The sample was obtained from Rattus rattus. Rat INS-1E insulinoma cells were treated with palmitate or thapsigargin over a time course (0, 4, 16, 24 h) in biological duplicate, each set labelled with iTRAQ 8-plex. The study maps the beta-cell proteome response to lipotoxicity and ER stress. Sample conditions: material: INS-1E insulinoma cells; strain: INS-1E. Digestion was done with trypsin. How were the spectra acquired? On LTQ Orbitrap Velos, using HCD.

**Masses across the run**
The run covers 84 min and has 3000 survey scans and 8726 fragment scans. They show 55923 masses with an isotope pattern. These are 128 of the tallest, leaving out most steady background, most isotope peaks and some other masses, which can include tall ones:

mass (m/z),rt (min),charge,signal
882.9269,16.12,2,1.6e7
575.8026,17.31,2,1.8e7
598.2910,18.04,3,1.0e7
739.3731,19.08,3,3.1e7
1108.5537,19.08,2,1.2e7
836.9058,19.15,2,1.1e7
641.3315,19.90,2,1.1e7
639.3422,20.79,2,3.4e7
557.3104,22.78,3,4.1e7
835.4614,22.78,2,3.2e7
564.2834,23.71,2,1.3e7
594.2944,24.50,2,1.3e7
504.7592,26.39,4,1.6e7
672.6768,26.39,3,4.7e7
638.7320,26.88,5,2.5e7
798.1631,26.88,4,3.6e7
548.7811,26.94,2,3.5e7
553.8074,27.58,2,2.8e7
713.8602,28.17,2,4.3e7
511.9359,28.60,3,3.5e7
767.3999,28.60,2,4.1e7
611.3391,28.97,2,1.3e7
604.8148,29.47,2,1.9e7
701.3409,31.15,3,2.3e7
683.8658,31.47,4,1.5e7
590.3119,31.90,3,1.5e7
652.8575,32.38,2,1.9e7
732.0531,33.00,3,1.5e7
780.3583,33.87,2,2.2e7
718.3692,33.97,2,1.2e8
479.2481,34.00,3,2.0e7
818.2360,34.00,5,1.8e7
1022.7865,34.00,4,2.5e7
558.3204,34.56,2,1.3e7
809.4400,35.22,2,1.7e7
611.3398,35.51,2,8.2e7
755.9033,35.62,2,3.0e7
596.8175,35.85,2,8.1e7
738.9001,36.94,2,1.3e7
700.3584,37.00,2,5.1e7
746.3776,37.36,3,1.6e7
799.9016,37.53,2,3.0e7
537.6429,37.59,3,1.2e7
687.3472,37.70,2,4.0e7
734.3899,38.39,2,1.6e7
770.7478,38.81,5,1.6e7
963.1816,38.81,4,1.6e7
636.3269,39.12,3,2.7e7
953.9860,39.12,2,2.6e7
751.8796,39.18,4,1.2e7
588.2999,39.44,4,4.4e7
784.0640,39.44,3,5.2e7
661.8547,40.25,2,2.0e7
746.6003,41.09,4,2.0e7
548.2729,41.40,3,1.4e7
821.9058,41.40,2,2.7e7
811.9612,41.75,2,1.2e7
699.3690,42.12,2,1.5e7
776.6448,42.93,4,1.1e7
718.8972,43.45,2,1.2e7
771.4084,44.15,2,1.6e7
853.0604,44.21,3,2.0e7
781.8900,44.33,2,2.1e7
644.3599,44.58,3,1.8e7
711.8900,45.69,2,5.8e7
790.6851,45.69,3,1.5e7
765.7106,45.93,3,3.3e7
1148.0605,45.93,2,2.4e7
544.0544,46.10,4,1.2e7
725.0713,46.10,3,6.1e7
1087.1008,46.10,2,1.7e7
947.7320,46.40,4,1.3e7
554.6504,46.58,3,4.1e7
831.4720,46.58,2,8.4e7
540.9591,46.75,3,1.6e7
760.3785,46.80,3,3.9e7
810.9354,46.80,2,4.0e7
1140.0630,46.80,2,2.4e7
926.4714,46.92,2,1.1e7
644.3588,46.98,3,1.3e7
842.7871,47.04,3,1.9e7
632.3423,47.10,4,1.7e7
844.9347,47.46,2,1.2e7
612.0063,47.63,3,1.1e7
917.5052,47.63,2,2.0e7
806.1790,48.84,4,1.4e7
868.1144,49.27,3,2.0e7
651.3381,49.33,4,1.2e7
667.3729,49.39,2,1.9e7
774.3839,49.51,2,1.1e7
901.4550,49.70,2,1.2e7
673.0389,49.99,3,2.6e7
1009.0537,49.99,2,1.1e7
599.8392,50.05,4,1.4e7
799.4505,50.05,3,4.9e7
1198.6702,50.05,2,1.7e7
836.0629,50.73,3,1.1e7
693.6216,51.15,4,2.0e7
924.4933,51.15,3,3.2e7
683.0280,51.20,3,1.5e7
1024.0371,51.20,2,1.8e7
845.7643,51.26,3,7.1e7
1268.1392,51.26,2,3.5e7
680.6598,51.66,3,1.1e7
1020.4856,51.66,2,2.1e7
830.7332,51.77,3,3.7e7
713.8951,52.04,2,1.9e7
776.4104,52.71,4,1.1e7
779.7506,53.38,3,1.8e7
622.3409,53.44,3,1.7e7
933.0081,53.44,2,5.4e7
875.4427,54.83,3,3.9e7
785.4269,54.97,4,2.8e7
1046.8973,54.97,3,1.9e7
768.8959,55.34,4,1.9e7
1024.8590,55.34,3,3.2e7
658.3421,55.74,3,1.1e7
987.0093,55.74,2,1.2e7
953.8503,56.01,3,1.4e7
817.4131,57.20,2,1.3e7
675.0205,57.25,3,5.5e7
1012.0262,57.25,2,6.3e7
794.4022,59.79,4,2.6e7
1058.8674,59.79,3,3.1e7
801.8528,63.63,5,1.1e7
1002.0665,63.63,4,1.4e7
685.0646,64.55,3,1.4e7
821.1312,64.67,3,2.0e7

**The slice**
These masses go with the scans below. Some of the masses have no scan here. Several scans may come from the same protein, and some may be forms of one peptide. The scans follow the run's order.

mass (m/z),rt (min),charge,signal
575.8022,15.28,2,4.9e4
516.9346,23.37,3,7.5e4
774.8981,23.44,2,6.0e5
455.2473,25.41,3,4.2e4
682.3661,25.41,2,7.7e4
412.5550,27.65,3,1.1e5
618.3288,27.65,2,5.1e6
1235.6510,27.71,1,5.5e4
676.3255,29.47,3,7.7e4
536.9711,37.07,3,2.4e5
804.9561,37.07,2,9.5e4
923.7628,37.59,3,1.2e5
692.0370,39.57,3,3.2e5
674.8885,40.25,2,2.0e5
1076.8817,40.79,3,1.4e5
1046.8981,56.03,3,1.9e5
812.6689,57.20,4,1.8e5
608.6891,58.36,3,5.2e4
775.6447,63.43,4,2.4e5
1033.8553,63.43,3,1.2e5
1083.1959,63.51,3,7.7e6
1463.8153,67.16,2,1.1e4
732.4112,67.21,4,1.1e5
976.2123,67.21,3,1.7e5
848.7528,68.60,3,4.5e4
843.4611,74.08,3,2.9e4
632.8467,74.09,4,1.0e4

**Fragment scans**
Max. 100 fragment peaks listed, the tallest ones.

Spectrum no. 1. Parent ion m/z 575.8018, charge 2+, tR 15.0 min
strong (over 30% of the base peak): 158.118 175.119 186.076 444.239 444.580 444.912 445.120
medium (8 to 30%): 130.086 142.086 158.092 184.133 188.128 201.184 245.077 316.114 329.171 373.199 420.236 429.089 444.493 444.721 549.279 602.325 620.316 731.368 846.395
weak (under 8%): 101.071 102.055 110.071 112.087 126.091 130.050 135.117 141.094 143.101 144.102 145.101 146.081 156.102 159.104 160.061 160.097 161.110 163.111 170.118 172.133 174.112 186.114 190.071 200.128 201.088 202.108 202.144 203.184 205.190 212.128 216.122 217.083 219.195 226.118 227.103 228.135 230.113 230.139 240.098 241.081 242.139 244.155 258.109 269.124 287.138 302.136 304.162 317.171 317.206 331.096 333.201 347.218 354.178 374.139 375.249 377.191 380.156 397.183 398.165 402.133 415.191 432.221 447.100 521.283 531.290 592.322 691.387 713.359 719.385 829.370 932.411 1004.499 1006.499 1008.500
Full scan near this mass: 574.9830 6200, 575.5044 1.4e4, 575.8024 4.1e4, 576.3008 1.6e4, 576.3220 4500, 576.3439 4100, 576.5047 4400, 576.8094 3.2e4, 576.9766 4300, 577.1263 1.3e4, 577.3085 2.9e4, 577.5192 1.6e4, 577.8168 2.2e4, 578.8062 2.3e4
What it could be:
1. (+304.21)-DEAVQER, confident, 99%
Marked peaks:
- 101.071: immonium Q
- 102.055: immonium E
- 112.087: immonium R-NH3
- 158.092: y_1-NH3
- 175.119: y_1
- 287.138: y_2-NH3
- 304.162: y_2
- 415.191: y_3-NH3
- 420.236: b_1
- 432.221: y_3
- 521.283: a_2
- 531.290: y_4
- 549.279: b_2
- 592.322: a_3
- 602.325: y_5
- 620.316: b_3
- 691.387: a_4
- 713.359: y_6-H2O
- 719.385: b_4
- 731.368: y_6

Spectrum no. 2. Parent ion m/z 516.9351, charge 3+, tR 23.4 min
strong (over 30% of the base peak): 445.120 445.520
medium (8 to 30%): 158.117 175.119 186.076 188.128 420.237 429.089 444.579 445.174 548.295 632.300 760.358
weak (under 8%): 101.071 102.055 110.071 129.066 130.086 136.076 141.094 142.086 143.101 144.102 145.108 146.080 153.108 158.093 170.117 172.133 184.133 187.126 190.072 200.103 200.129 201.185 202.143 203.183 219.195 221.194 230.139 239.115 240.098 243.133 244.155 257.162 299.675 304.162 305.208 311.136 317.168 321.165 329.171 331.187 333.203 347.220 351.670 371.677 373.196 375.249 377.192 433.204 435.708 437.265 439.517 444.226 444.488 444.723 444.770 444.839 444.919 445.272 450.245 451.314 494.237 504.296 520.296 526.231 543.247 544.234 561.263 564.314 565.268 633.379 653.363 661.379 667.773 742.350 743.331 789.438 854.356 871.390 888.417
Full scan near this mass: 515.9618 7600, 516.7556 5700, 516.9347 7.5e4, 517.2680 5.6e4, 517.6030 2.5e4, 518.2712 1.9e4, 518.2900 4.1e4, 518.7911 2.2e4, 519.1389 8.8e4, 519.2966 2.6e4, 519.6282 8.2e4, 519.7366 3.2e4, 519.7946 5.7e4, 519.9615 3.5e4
What it could be:
1. (+304.21)-DQLQQAQEER, confident, 99%
Marked peaks:
- 101.071: immonium Q
- 102.055: immonium E
- 158.093: y_1-NH3
- 175.119: y_1
- 304.162: y_2
- 305.208: whole tag
- 371.677: y_6-H2O++
- 377.192: y_9+++
- 420.237: b_1
- 433.204: y_3
- 435.708: y_7-H2O++
- 543.247: y_4-H2O
- 544.234: y_4-NH3
- 548.295: b_2
- 561.263: y_4
- 632.300: y_5
- 661.379: b_3
- 742.350: y_6-H2O
- 743.331: y_6-NH3
- 760.358: y_6
- 789.438: b_4
- 871.390: y_7-NH3
- 888.417: y_7

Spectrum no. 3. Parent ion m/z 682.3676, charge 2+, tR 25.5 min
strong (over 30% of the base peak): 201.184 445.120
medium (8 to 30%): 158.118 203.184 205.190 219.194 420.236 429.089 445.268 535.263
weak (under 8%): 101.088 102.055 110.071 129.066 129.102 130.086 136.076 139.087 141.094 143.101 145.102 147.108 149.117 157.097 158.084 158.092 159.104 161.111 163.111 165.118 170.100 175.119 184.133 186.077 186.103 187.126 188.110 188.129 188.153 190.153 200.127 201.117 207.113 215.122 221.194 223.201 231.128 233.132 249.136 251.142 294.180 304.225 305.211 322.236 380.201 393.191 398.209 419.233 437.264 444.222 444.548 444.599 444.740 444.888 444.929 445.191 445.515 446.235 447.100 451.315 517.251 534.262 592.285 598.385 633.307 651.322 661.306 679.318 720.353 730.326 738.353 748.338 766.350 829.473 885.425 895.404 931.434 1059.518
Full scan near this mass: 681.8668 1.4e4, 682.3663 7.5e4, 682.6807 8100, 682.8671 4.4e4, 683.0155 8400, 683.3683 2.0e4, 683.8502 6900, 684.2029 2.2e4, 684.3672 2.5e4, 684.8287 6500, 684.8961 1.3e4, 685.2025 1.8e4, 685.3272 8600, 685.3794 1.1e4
What it could be:
1. (+304.21)-DDGSSFK(+304.21), confident, 99%
Marked peaks:
- 305.211: whole tag
- 420.236: b_1
- 451.315: y_1
- 517.251: b_2-H2O
- 535.263: b_2
- 592.285: b_3
- 598.385: y_2
- 651.322: a_4
- 661.306: b_4-H2O
- 679.318: b_4
- 738.353: a_5
- 748.338: b_5-H2O
- 766.350: b_5
- 829.473: y_5
- 895.404: b_6-H2O

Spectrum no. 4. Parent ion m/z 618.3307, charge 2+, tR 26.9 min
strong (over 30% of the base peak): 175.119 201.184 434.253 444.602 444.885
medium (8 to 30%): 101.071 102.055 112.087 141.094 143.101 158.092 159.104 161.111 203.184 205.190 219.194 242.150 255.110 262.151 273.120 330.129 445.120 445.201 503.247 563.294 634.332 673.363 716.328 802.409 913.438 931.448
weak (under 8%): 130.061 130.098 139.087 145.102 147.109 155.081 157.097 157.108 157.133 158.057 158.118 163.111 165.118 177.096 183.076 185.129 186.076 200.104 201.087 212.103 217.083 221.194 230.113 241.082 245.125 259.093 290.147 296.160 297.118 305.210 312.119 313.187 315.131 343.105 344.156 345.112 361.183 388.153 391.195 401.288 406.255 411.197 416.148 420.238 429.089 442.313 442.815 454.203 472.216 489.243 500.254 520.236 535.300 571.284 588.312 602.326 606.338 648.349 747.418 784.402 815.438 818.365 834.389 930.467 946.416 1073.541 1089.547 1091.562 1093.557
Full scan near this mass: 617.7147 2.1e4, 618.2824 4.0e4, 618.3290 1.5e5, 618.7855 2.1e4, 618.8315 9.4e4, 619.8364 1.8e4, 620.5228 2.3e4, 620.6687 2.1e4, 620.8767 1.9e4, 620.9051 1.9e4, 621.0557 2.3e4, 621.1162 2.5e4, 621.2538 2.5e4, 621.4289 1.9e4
What it could be:
1. (+304.21)-EEALQADR, confident, 99%
Marked peaks:
- 101.071: immonium Q
- 102.055: immonium E
- 112.087: immonium R-NH3
- 157.108: y_1-H2O
- 158.092: y_1-NH3
- 175.119: y_1
- 245.125: y_4++
- 273.120: y_2-NH3
- 290.147: y_2
- 305.210: whole tag
- 313.187: ALQ internal
- 315.131: QAD internal
- 344.156: y_3-NH3
- 361.183: y_3
- 406.255: a_1
- 434.253: b_1
- 472.216: y_4-NH3
- 489.243: y_4
- 535.300: a_2
- 563.294: b_2
- 602.326: y_5
- 606.338: a_3
- 634.332: b_3
- 673.363: y_6
- 747.418: b_4
- 784.402: y_7-H2O
- 802.409: y_7

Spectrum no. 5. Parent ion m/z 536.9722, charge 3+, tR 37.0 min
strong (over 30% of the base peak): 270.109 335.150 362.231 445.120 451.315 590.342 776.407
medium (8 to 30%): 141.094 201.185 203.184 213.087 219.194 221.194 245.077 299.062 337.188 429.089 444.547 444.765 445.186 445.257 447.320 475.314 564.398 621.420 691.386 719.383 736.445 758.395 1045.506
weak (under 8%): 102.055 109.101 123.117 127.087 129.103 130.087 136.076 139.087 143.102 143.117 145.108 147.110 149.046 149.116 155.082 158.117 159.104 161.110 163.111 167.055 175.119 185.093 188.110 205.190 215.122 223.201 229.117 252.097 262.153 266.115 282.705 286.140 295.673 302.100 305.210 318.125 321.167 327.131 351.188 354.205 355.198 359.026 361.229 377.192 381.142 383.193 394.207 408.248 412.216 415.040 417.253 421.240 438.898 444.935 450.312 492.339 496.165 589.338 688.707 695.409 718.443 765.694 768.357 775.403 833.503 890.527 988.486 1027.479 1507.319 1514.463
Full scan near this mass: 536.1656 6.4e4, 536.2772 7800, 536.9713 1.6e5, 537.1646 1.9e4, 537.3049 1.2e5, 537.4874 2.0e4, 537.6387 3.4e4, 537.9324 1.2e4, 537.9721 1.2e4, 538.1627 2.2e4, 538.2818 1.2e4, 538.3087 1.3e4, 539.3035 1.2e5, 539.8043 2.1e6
What it could be:
1. (+304.21)-GIDEGPDGLK(+304.21), confident, 99%
Marked peaks:
- 102.055: immonium E
- 127.087: GP-CO internal
- 155.082: GP internal
- 185.093: PD-CO internal
- 213.087: PD internal
- 229.117: ID internal
- 245.077: DE internal
- 270.109: GPD internal
- 282.705: y_2++
- 286.140: DGL internal
- 302.100: DEG internal
- 305.210: whole tag
- 327.131: GPDG internal
- 362.231: b_1
- 383.193: PDGL internal
- 408.248: y_5-H2O++
- 417.253: y_5++
- 447.320: a_2
- 451.315: y_1
- 475.314: b_2
- 564.398: y_2
- 590.342: b_3
- 621.420: y_3
- 691.386: a_4
- 718.443: y_4-H2O
- 719.383: b_4
- 736.445: y_4
- 758.395: b_5-H2O
- 776.407: b_5
- 833.503: y_5
- 890.527: y_6
- 988.486: b_7
- 1045.506: b_8

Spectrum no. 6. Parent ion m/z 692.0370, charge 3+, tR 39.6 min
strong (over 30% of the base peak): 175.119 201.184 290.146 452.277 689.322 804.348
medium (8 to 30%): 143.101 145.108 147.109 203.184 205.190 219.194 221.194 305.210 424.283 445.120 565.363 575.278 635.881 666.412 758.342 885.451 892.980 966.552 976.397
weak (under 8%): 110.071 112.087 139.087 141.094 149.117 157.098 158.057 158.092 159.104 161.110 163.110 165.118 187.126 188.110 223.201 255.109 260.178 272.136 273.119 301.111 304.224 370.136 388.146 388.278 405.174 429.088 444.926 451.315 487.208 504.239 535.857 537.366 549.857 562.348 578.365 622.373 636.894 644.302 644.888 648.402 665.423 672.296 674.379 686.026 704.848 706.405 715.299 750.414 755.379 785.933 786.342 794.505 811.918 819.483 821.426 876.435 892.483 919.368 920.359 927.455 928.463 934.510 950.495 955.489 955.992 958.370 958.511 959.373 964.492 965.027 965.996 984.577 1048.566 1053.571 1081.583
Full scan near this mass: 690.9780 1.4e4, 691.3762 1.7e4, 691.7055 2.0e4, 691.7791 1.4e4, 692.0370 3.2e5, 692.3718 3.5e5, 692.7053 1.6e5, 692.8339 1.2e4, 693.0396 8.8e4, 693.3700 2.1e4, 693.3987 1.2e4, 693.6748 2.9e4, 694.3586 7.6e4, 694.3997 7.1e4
What it could be:
1. (+304.21)-FLTK(+304.21)GDN(+0.98)NAVDDR, confident, 98%
Marked peaks:
- 112.087: immonium R-NH3
- 158.092: y_1-NH3
- 175.119: y_1
- 272.136: y_2-H2O
- 273.119: y_2-NH3
- 290.146: y_2
- 301.111: N(+0.98)NA internal
- 305.210: whole tag
- 388.146: y_3-NH3
- 405.174: y_3
- 424.283: a_1
- 452.277: b_1
- 487.208: y_4-NH3
- 504.239: y_4
- 537.366: a_2
- 549.857: b_4++
- 565.363: b_2
- 575.278: y_5
- 578.365: b_5++
- 635.881: b_6++
- 648.402: b_3-H2O
- 666.412: b_3
- 672.296: y_6-NH3
- 686.026: prec-H2O+++
- 689.322: y_6
- 704.848: y_10++
- 706.405: TK(+304.21)GD internal
- 750.414: b_8++
- 755.379: y_11++
- 785.933: b_9++
- 786.342: y_7-H2O
- 804.348: y_7
- 811.918: y_12++
- 892.980: b_11++
- 919.368: y_8
- 920.359: y_8 isotope
- 950.495: b_12++
- 958.370: y_9-H2O
- 959.373: y_9-NH3
- 976.397: y_9

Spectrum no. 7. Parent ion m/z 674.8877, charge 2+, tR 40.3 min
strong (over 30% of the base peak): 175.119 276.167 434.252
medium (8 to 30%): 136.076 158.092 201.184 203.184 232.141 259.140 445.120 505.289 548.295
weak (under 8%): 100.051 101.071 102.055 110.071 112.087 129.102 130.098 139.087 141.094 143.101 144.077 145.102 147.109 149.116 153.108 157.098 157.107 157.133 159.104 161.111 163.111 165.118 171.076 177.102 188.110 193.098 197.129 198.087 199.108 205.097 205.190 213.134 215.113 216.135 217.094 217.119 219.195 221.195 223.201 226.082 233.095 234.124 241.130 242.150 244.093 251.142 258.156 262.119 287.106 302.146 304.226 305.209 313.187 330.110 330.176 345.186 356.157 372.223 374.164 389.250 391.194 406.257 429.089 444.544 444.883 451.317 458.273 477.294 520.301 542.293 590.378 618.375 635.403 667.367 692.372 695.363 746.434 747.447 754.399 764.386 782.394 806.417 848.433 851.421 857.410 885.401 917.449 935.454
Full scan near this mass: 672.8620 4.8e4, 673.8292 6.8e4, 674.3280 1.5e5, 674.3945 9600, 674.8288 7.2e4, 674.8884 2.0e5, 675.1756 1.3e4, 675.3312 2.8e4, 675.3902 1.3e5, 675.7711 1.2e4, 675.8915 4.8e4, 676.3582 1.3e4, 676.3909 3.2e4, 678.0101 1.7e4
What it could be: unassigned

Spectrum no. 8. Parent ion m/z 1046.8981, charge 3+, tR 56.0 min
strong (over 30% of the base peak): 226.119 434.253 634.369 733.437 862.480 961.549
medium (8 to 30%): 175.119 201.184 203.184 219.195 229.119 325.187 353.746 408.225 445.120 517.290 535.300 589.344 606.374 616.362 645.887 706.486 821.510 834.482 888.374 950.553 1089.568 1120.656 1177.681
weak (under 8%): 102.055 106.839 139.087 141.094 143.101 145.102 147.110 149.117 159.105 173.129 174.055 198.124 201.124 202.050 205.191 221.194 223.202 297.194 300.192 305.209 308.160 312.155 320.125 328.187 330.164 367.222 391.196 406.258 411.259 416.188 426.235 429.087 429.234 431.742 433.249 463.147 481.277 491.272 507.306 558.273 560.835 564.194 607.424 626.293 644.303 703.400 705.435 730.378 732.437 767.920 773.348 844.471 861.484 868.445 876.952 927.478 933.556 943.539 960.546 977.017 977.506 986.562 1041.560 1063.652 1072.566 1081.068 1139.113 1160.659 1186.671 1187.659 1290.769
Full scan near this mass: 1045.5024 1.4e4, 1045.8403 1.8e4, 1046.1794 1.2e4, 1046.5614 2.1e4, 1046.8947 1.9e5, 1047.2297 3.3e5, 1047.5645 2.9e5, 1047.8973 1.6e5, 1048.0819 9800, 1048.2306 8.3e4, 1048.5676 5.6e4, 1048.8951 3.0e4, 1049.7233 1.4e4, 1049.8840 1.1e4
What it could be:
1. (+304.21)-ETVVEVPQVTW(+31.99)EDIGGLEDVK(+304.21)R, probable, 90%
Marked peaks:
- 102.055: immonium E
- 173.129: TV-CO internal
- 175.119: y_1
- 198.124: PQ-CO internal
- 201.124: TV internal
- 226.119: PQ internal
- 229.119: VE internal
- 300.192: TVV internal
- 305.209: whole tag
- 320.125: TW(+31.99) internal
- 325.187: VPQ internal
- 328.187: VVE internal
- 353.746: y_3++
- 406.258: a_1
- 411.259: y_4++
- 426.235: PQVT internal
- 429.234: TVVE internal
- 434.253: b_1
- 463.147: W(+31.99)ED internal
- 507.306: a_2
- 517.290: b_2-H2O
- 535.300: b_2
- 560.835: y_7++
- 564.194: TW(+31.99)ED internal
- 589.344: y_8++
- 606.374: a_3
- 607.424: y_2
- 616.362: b_3-H2O
- 634.369: b_3
- 644.303: PQVTW(+31.99) internal
- 645.887: y_9++
- 703.400: y_10++
- 705.435: a_4
- 706.486: y_3
- 733.437: b_4
- 767.920: y_11++
- 773.348: PQVTW(+31.99)E internal
- 821.510: y_4
- 834.482: a_5
- 844.471: b_5-H2O
- 862.480: b_5
- 868.445: y_12-NH3++
- 876.952: y_12++
- 927.478: y_13++
- 933.556: a_6
- 943.539: b_6-H2O
- 950.553: y_5
- 961.549: b_6
- 977.017: y_14++
- 977.506: y_14++ isotope
- 1063.652: y_6
- 1081.068: y_16-NH3++
- 1089.568: y_16++
- 1120.656: y_7
- 1139.113: y_17++
- 1160.659: y_8-NH3
- 1177.681: y_8
- 1186.671: b_8
- 1187.659: b_8 isotope
- 1290.769: y_9

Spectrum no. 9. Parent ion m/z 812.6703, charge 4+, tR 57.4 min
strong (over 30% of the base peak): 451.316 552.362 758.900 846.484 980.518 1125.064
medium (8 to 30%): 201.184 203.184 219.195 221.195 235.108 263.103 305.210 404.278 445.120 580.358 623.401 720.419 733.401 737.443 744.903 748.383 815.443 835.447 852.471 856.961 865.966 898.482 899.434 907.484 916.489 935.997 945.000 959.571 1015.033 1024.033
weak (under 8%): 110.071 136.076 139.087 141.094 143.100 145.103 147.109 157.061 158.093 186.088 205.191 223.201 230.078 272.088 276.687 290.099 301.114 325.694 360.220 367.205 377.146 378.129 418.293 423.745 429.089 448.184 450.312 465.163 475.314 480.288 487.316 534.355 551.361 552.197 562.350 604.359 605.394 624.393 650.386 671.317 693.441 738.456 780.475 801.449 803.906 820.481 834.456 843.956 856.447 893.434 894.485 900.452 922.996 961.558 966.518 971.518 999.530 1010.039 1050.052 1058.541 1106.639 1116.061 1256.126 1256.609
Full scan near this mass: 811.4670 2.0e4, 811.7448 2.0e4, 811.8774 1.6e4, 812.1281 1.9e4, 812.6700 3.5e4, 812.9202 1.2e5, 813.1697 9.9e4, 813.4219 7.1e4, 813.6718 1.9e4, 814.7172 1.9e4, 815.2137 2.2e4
What it could be:
1. (+304.21)-VAEELIFGTDHITTGASSDFDNATK(+304.21), confident, 99%
Marked peaks:
- 110.071: immonium H
- 158.093: NA-CO internal
- 186.088: NA internal
- 230.078: DN internal
- 235.108: DF-CO internal
- 263.103: DF internal
- 272.088: SSD-H2O internal
- 276.687: y_2++
- 290.099: SSD internal
- 301.114: DNA internal
- 305.210: whole tag
- 360.220: y_4-H2O++
- 377.146: FDN internal
- 378.129: DFD internal
- 404.278: b_1
- 448.184: FDNA internal
- 451.316: y_1
- 465.163: SDFD internal
- 475.314: b_2
- 534.355: y_2-H2O
- 552.362: y_2
- 604.359: b_3
- 605.394: y_3-H2O
- 623.401: y_3
- 624.393: y_3 isotope
- 720.419: y_4-NH3
- 733.401: b_4
- 737.443: y_4
- 738.456: y_4 isotope
- 758.900: b_11++
- 815.443: b_12++
- 834.456: y_5-H2O
- 835.447: y_5-NH3
- 846.484: b_5
- 852.471: y_5
- 856.961: b_13-H2O++
- 865.966: b_13++
- 907.484: b_14-H2O++
- 916.489: b_14++
- 935.997: b_15-H2O++
- 945.000: b_15++
- 959.571: b_6
- 971.518: b_16-H2O++
- 980.518: b_16++
- 999.530: y_6
- 1015.033: b_17-H2O++
- 1024.033: b_17++
- 1058.541: b_18-H2O++
- 1106.639: b_7
- 1116.061: b_19-H2O++
- 1125.064: b_19++

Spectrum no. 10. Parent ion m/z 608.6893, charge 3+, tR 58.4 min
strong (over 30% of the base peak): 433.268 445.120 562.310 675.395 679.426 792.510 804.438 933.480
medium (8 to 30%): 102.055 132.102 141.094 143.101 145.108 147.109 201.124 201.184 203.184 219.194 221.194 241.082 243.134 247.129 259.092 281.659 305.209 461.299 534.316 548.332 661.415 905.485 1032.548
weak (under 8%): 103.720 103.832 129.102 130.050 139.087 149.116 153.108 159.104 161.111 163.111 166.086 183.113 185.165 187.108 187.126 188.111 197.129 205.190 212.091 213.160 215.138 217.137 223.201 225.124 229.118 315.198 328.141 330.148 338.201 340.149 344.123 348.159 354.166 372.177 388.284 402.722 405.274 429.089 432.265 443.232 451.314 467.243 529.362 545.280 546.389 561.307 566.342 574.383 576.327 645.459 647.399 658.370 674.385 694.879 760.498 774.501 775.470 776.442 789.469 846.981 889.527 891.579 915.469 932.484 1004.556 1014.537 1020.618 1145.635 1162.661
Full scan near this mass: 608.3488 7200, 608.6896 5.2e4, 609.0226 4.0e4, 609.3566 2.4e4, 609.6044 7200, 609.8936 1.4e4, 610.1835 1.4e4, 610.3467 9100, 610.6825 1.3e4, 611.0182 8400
What it could be:
1. (+304.21)-RISMVEELE(-18.01)K(+304.21), unlikely, 35%
2. anything else, likely, 65%
Marked peaks:
- 102.055: immonium E
- 305.209: whole tag
- 338.201: y_3++
- 402.722: y_4++
- 451.314: y_1
- 461.299: b_1
- 467.243: y_5++
- 546.389: a_2
- 574.383: b_2
- 658.370: y_3-NH3
- 661.415: b_3
- 675.395: y_3
- 775.470: b_4-NH3
- 804.438: y_4
- 915.469: y_5-H2O
- 933.480: y_5
- 1014.537: y_6-H2O
- 1020.618: b_6
- 1032.548: y_6
- 1145.635: y_7-H2O

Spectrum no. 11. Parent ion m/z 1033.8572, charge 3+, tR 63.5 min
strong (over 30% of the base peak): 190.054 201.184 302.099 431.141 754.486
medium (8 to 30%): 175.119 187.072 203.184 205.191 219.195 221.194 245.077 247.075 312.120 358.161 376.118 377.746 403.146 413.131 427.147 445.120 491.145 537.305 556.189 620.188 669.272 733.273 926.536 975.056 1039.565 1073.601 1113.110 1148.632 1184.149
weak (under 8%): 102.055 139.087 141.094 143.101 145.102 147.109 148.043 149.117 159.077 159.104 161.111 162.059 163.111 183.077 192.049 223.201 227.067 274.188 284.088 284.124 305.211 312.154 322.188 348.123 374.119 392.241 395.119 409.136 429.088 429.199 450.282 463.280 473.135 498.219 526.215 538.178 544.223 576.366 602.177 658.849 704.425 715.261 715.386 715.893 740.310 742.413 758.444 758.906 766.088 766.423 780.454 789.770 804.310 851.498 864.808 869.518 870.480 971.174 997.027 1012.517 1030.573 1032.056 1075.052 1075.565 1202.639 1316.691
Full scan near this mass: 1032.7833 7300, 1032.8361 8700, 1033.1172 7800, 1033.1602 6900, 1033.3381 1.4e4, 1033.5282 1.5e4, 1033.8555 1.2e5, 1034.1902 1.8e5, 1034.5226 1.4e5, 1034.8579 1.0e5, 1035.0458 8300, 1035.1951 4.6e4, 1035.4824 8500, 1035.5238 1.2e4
What it could be:
1. (+42.01)-M(+15.99)GEDELAAFEK(+304.21)SINEFGDK(+304.21)FR, confident, 99%
Marked peaks:
- 102.055: immonium E
- 159.077: GE-CO internal
- 162.059: a_1
- 175.119: y_1
- 183.077: b_2-CH4SO
- 187.072: GE internal
- 190.054: b_1
- 227.067: ED-H2O internal
- 245.077: ED internal
- 247.075: b_2
- 284.088: GED-H2O internal
- 302.099: GED internal
- 305.211: whole tag
- 312.120: b_3-CH4SO
- 322.188: y_2
- 348.123: a_3
- 358.161: DEL internal
- 374.119: EDE internal
- 376.118: b_3
- 377.746: y_3++
- 427.147: b_4-CH4SO
- 429.199: DELA internal
- 431.141: GEDE internal
- 473.135: b_4-H2O
- 491.145: b_4
- 537.305: y_6++
- 556.189: b_5-CH4SO
- 602.177: b_5-H2O
- 620.188: b_5
- 658.849: y_8++
- 669.272: b_6-CH4SO
- 715.261: b_6-H2O
- 715.386: y_9++
- 715.893: y_9++ isotope
- 733.273: b_6
- 740.310: b_7-CH4SO
- 754.486: y_3
- 758.906: y_10++
- 780.454: AFEK(+304.21) internal
- 804.310: b_7
- 851.498: y_4-H2O
- 869.518: y_4
- 926.536: y_5
- 975.056: y_11++
- 1012.517: prec-CH4SO+++
- 1030.573: y_12-H2O++
- 1073.601: y_6
- 1113.110: y_13++
- 1148.632: y_14++
- 1184.149: y_15++
- 1202.639: y_7
- 1316.691: y_8

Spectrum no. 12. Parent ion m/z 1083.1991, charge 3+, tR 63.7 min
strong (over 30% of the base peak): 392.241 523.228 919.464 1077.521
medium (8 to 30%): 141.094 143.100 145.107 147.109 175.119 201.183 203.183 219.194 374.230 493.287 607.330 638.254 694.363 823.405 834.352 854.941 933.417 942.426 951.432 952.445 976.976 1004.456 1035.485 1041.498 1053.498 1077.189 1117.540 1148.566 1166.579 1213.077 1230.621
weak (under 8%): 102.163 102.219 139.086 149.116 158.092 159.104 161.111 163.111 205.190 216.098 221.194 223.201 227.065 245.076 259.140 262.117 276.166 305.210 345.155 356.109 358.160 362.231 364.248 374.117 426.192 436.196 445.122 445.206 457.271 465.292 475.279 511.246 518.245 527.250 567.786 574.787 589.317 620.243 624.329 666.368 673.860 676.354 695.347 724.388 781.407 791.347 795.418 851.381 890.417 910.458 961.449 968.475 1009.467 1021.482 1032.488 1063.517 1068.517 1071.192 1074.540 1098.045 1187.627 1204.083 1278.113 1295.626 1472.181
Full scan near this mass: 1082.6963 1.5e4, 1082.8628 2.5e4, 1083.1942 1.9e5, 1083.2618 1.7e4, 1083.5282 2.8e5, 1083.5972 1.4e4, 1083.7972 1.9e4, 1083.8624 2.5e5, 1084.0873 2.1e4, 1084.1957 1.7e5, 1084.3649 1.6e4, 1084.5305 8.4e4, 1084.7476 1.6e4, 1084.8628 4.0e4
What it could be:
1. (+304.21)-STNSEETIEDEFNTVLLAVGRDSC(+57.02)TR, probable, 90%
Marked peaks:
- 158.092: y_1-NH3
- 175.119: y_1
- 216.098: TN internal
- 227.065: ED-H2O internal
- 245.076: ED internal
- 259.140: y_2-NH3
- 262.117: y_4++
- 276.166: y_2
- 305.210: whole tag
- 356.109: EDE-H2O internal
- 358.160: IED internal
- 364.248: a_1
- 374.117: EDE internal
- 392.241: b_1
- 426.192: y_7++
- 436.196: y_3
- 465.292: a_2
- 475.279: b_2-H2O
- 493.287: b_2
- 511.246: y_9++
- 523.228: y_4
- 567.786: y_10++
- 607.330: b_3
- 620.243: y_5-H2O
- 624.329: y_11++
- 638.254: y_5
- 666.368: a_4
- 673.860: y_12++
- 676.354: b_4-H2O
- 694.363: b_4
- 724.388: y_13++
- 781.407: y_14++
- 795.418: a_5
- 823.405: b_5
- 834.352: y_7-NH3
- 851.381: y_7
- 854.941: y_15++
- 910.458: y_16-H2O++
- 919.464: y_16++
- 933.417: y_8-NH3
- 952.445: b_6
- 976.976: y_17++
- 1004.456: y_9-NH3
- 1021.482: y_9
- 1032.488: y_18-H2O++
- 1035.485: b_7-H2O
- 1041.498: y_18++
- 1053.498: b_7
- 1077.189: prec-H2O+++
- 1077.521: prec-NH3+++
- 1098.045: y_19++
- 1117.540: y_10-NH3
- 1148.566: y_20++
- 1166.579: b_8
- 1204.083: y_21-H2O++
- 1213.077: y_21++
- 1230.621: y_11-NH3
- 1295.626: b_9

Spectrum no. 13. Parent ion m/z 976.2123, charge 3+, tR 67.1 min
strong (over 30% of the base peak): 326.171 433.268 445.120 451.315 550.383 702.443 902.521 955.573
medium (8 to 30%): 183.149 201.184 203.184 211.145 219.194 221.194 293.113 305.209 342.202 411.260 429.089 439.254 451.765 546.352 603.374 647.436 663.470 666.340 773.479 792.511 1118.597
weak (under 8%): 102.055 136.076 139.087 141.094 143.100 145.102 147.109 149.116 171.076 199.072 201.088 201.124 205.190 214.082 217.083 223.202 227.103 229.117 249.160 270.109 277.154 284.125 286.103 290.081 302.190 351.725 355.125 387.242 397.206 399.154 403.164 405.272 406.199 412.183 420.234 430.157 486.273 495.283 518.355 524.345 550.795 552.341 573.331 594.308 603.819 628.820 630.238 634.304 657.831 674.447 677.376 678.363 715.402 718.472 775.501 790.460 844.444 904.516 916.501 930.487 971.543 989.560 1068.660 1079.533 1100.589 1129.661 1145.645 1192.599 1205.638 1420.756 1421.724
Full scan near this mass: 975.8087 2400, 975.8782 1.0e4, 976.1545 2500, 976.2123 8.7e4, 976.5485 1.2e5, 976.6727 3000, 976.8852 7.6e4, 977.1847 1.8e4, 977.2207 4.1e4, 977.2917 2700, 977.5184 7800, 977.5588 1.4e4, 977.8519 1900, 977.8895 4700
What it could be:
1. (+304.21)-QLGVAESESSGAPIDLLYELVK(+304.21), confident, 99%
Marked peaks:
- 102.055: immonium E
- 136.076: immonium Y
- 183.149: PI-CO internal
- 199.072: ES-H2O internal
- 201.088: AE internal
- 201.124: ID-CO internal
- 211.145: PI internal
- 217.083: ES internal
- 229.117: ID internal
- 249.160: LY-CO internal
- 277.154: LY internal
- 293.113: YE internal
- 305.209: whole tag
- 326.171: PID internal
- 342.202: IDL internal
- 397.206: APID internal
- 405.272: a_1
- 406.199: LYE internal
- 433.268: b_1
- 439.254: PIDL internal
- 451.315: y_1
- 518.355: a_2
- 546.352: b_2
- 550.383: y_2
- 552.341: PIDLL internal
- 603.374: b_3
- 663.470: y_3
- 674.447: a_4
- 702.443: b_4
- 715.402: PIDLLY internal
- 773.479: b_5
- 792.511: y_4
- 902.521: b_6
- 955.573: y_5
- 971.543: b_7-H2O
- 989.560: b_7
- 1068.660: y_6
- 1100.589: b_8-H2O
- 1118.597: b_8
- 1205.638: b_9

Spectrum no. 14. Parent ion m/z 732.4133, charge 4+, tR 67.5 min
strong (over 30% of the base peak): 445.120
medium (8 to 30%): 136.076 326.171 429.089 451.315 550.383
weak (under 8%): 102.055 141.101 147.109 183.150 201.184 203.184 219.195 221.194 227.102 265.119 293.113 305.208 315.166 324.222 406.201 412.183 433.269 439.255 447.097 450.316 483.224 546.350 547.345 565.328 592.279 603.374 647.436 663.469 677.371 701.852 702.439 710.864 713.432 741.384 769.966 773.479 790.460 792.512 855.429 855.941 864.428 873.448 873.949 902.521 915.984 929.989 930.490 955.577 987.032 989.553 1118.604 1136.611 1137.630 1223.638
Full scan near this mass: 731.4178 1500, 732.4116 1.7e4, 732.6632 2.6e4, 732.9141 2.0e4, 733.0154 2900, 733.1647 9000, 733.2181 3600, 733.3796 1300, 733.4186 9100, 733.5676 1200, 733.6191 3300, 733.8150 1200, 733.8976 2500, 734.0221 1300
Same neutral mass as scan 13, in a different charge state and at about the same time. Shared peaks include that scan's b_6, b_7, b_8, y_1, y_2, y_3, y_4 and y_5.
What it could be:
1. (+304.21)-QLGVAESESSGAPIDLLYELVK(+304.21), confident, 99%
Marked peaks:
- 102.055: immonium E
- 136.076: immonium Y
- 305.208: whole tag
- 326.171: PID internal
- 406.201: LYE internal
- 433.269: b_1
- 439.255: PIDL internal
- 451.315: y_1
- 546.350: b_2
- 547.345: b_2 isotope
- 550.383: y_2
- 603.374: b_3
- 663.469: y_3
- 702.439: b_4
- 773.479: b_5
- 792.512: y_4
- 902.521: b_6
- 955.577: y_5
- 989.553: b_7
- 1118.604: b_8

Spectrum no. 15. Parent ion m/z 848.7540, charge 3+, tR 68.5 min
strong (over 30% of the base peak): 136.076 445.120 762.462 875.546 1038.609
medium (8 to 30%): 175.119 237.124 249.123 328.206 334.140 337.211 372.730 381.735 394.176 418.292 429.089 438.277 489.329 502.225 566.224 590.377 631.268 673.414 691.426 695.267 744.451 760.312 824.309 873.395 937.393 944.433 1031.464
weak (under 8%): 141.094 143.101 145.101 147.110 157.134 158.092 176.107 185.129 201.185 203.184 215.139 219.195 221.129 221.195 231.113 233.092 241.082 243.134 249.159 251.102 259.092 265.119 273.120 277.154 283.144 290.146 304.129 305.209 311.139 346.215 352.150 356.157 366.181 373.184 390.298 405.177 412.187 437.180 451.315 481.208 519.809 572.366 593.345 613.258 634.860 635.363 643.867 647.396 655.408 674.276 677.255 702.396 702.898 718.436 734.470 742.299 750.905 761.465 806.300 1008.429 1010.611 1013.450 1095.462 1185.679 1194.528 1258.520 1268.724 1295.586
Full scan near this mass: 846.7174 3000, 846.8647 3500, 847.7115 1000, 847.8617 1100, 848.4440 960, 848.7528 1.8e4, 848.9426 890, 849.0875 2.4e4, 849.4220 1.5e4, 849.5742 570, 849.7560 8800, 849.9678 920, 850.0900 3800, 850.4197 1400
What it could be:
1. (+304.21)-LATTALYFTYSALEEEM(+15.99)DR, confident, 99%
Marked peaks:
- 136.076: immonium Y
- 157.134: AL-CO internal
- 158.092: y_1-NH3
- 175.119: y_1
- 185.129: AL internal
- 215.139: LE-CO internal
- 221.129: FT-CO internal
- 231.113: FT-H2O internal
- 233.092: YS-H2O internal
- 237.124: TY-CO internal
- 241.082: EE-H2O internal
- 243.134: LE internal
- 249.123: FT internal
- 249.159: LY-CO internal
- 251.102: YS internal
- 259.092: EE internal
- 265.119: TY internal
- 273.120: y_2-NH3
- 277.154: LY internal
- 283.144: YF-CO internal
- 290.146: y_2
- 305.209: whole tag
- 311.139: YF internal
- 334.140: TYS-H2O internal
- 352.150: TYS internal
- 373.184: y_3-CH4SO
- 390.298: a_1
- 394.176: YFT-H2O internal
- 412.187: YFT internal
- 418.292: b_1
- 437.180: y_3
- 489.329: b_2
- 502.225: y_4-CH4SO
- 566.224: y_4
- 572.366: b_3-H2O
- 590.377: b_3
- 631.268: y_5-CH4SO
- 673.414: b_4-H2O
- 677.255: y_5-H2O
- 691.426: b_4
- 695.267: y_5
- 734.470: a_5
- 744.451: b_5-H2O
- 760.312: y_6-CH4SO
- 762.462: b_5
- 806.300: y_6-H2O
- 824.309: y_6
- 873.395: y_7-CH4SO
- 875.546: b_6
- 937.393: y_7
- 944.433: y_8-CH4SO
- 1008.429: y_8
- 1010.611: a_7
- 1031.464: y_9-CH4SO
- 1038.609: b_7
- 1095.462: y_9
- 1185.679: b_8
- 1194.528: y_10-CH4SO
- 1258.520: y_10
- 1268.724: b_9-H2O
- 1295.586: y_11-CH4SO

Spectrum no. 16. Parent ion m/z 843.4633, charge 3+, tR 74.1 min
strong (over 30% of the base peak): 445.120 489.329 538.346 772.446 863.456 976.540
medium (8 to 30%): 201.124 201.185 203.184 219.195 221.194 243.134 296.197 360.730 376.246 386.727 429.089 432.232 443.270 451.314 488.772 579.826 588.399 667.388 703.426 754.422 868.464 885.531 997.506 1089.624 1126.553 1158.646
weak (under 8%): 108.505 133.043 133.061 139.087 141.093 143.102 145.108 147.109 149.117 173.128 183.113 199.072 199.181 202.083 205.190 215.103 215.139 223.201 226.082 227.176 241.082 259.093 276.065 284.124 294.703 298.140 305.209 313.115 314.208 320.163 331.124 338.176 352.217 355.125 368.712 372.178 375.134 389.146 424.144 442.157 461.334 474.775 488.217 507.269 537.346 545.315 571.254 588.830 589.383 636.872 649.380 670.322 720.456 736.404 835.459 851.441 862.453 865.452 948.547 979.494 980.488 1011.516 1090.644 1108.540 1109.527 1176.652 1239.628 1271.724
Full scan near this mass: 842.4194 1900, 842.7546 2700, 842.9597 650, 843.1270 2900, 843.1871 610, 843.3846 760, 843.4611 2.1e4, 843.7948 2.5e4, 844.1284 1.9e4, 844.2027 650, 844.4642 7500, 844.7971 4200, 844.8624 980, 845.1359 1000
What it could be:
1. (+304.21)-AIVDC(+57.02)IISIIEENSESK(+304.21), confident, 99%
Marked peaks:
- 133.043: immonium C(cam)
- 173.128: IS-CO internal
- 183.113: IS-H2O internal
- 199.181: II-CO internal
- 201.124: IS internal
- 202.083: NS internal
- 215.103: VD internal
- 215.139: IE-CO internal
- 227.176: II internal
- 241.082: EE-H2O internal
- 243.134: IE internal
- 259.093: EE internal
- 276.065: DC(+57.02) internal
- 296.197: IIS-H2O internal
- 305.209: whole tag
- 313.115: ENS-H2O internal
- 314.208: IIS internal
- 331.124: ENS internal
- 368.712: y_4-H2O++
- 372.178: IEE internal
- 375.134: VDC(+57.02) internal
- 376.246: b_1
- 389.146: DC(+57.02)I internal
- 451.314: y_1
- 461.334: a_2
- 488.217: IVDC(+57.02) internal
- 489.329: b_2
- 538.346: y_2
- 588.399: b_3
- 649.380: y_3-H2O
- 667.388: y_3
- 703.426: b_4
- 736.404: y_4-H2O
- 754.422: y_4
- 835.459: a_5
- 851.441: y_5-NH3
- 863.456: b_5
- 868.464: y_5
- 948.547: a_6
- 976.540: b_6
- 979.494: y_6-H2O
- 980.488: y_6-NH3
- 997.506: y_6
- 1011.516: y_15-H2O++
- 1089.624: b_7
- 1090.644: b_7 isotope
- 1108.540: y_7-H2O
- 1109.527: y_7-NH3
- 1126.553: y_7
- 1158.646: b_8-H2O
- 1176.652: b_8
- 1239.628: y_8
- 1271.724: b_9-H2O

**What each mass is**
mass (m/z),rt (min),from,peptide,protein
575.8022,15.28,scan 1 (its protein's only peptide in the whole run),(+304.21)-DEAVQER,Scaper (rests on one peptide)
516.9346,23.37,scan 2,(+304.21)-DQLQQAQEER,Gripap1
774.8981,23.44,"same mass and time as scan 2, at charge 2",(+304.21)-DQLQQAQEER,Gripap1
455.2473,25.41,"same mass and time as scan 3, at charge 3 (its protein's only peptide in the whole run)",(+304.21)-DDGSSFK(+304.21),Rfc1 (rests on one peptide)
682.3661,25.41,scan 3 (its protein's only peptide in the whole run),(+304.21)-DDGSSFK(+304.21),Rfc1 (rests on one peptide)
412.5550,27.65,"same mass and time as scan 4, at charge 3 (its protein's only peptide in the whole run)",(+304.21)-EEALQADR,Ubr4 (rests on one peptide)
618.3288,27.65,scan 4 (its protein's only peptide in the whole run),(+304.21)-EEALQADR,Ubr4 (rests on one peptide)
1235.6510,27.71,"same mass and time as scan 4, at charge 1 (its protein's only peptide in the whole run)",(+304.21)-EEALQADR,Ubr4 (rests on one peptide)
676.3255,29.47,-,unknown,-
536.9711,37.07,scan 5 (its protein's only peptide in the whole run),(+304.21)-GIDEGPDGLK(+304.21),Gpd1l (rests on one peptide)
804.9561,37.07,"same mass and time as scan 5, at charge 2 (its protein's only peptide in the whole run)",(+304.21)-GIDEGPDGLK(+304.21),Gpd1l (rests on one peptide)
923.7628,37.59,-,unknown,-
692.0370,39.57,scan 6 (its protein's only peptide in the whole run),(+304.21)-FLTK(+304.21)GDN(+0.98)NAVDDR,Sec11a (rests on one peptide)
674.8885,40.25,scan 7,unknown,-
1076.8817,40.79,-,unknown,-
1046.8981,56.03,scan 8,(+304.21)-ETVVEVPQVTW(+31.99)EDIGGLEDVK(+304.21)R,Vcp
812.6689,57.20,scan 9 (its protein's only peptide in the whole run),(+304.21)-VAEELIFGTDHITTGASSDFDNATK(+304.21),Yme1l1 (rests on one peptide)
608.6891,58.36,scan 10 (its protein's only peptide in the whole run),(+304.21)-RISMVEELE(-18.01)K(+304.21) (only a guess),"Kars1, if the peptide is right (rests on one peptide)"
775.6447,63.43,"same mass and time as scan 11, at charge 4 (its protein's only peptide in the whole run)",(+42.01)-M(+15.99)GEDELAAFEK(+304.21)SINEFGDK(+304.21)FR,Spc25 (rests on one peptide)
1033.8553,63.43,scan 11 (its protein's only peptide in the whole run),(+42.01)-M(+15.99)GEDELAAFEK(+304.21)SINEFGDK(+304.21)FR,Spc25 (rests on one peptide)
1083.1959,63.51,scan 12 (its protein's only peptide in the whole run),(+304.21)-STNSEETIEDEFNTVLLAVGRDSC(+57.02)TR,Txnrd1 (rests on one peptide)
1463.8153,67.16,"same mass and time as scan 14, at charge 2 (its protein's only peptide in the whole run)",(+304.21)-QLGVAESESSGAPIDLLYELVK(+304.21),Wiz (rests on one peptide)
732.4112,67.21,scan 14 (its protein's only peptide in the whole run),(+304.21)-QLGVAESESSGAPIDLLYELVK(+304.21),Wiz (rests on one peptide)
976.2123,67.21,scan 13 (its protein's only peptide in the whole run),(+304.21)-QLGVAESESSGAPIDLLYELVK(+304.21),Wiz (rests on one peptide)
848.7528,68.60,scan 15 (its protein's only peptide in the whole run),(+304.21)-LATTALYFTYSALEEEM(+15.99)DR,Hmox2 (rests on one peptide)
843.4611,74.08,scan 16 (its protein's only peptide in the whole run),(+304.21)-AIVDC(+57.02)IISIIEENSESK(+304.21),Copg1 (rests on one peptide)
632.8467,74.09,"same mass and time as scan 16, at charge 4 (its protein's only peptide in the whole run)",(+304.21)-AIVDC(+57.02)IISIIEENSESK(+304.21),Copg1 (rests on one peptide)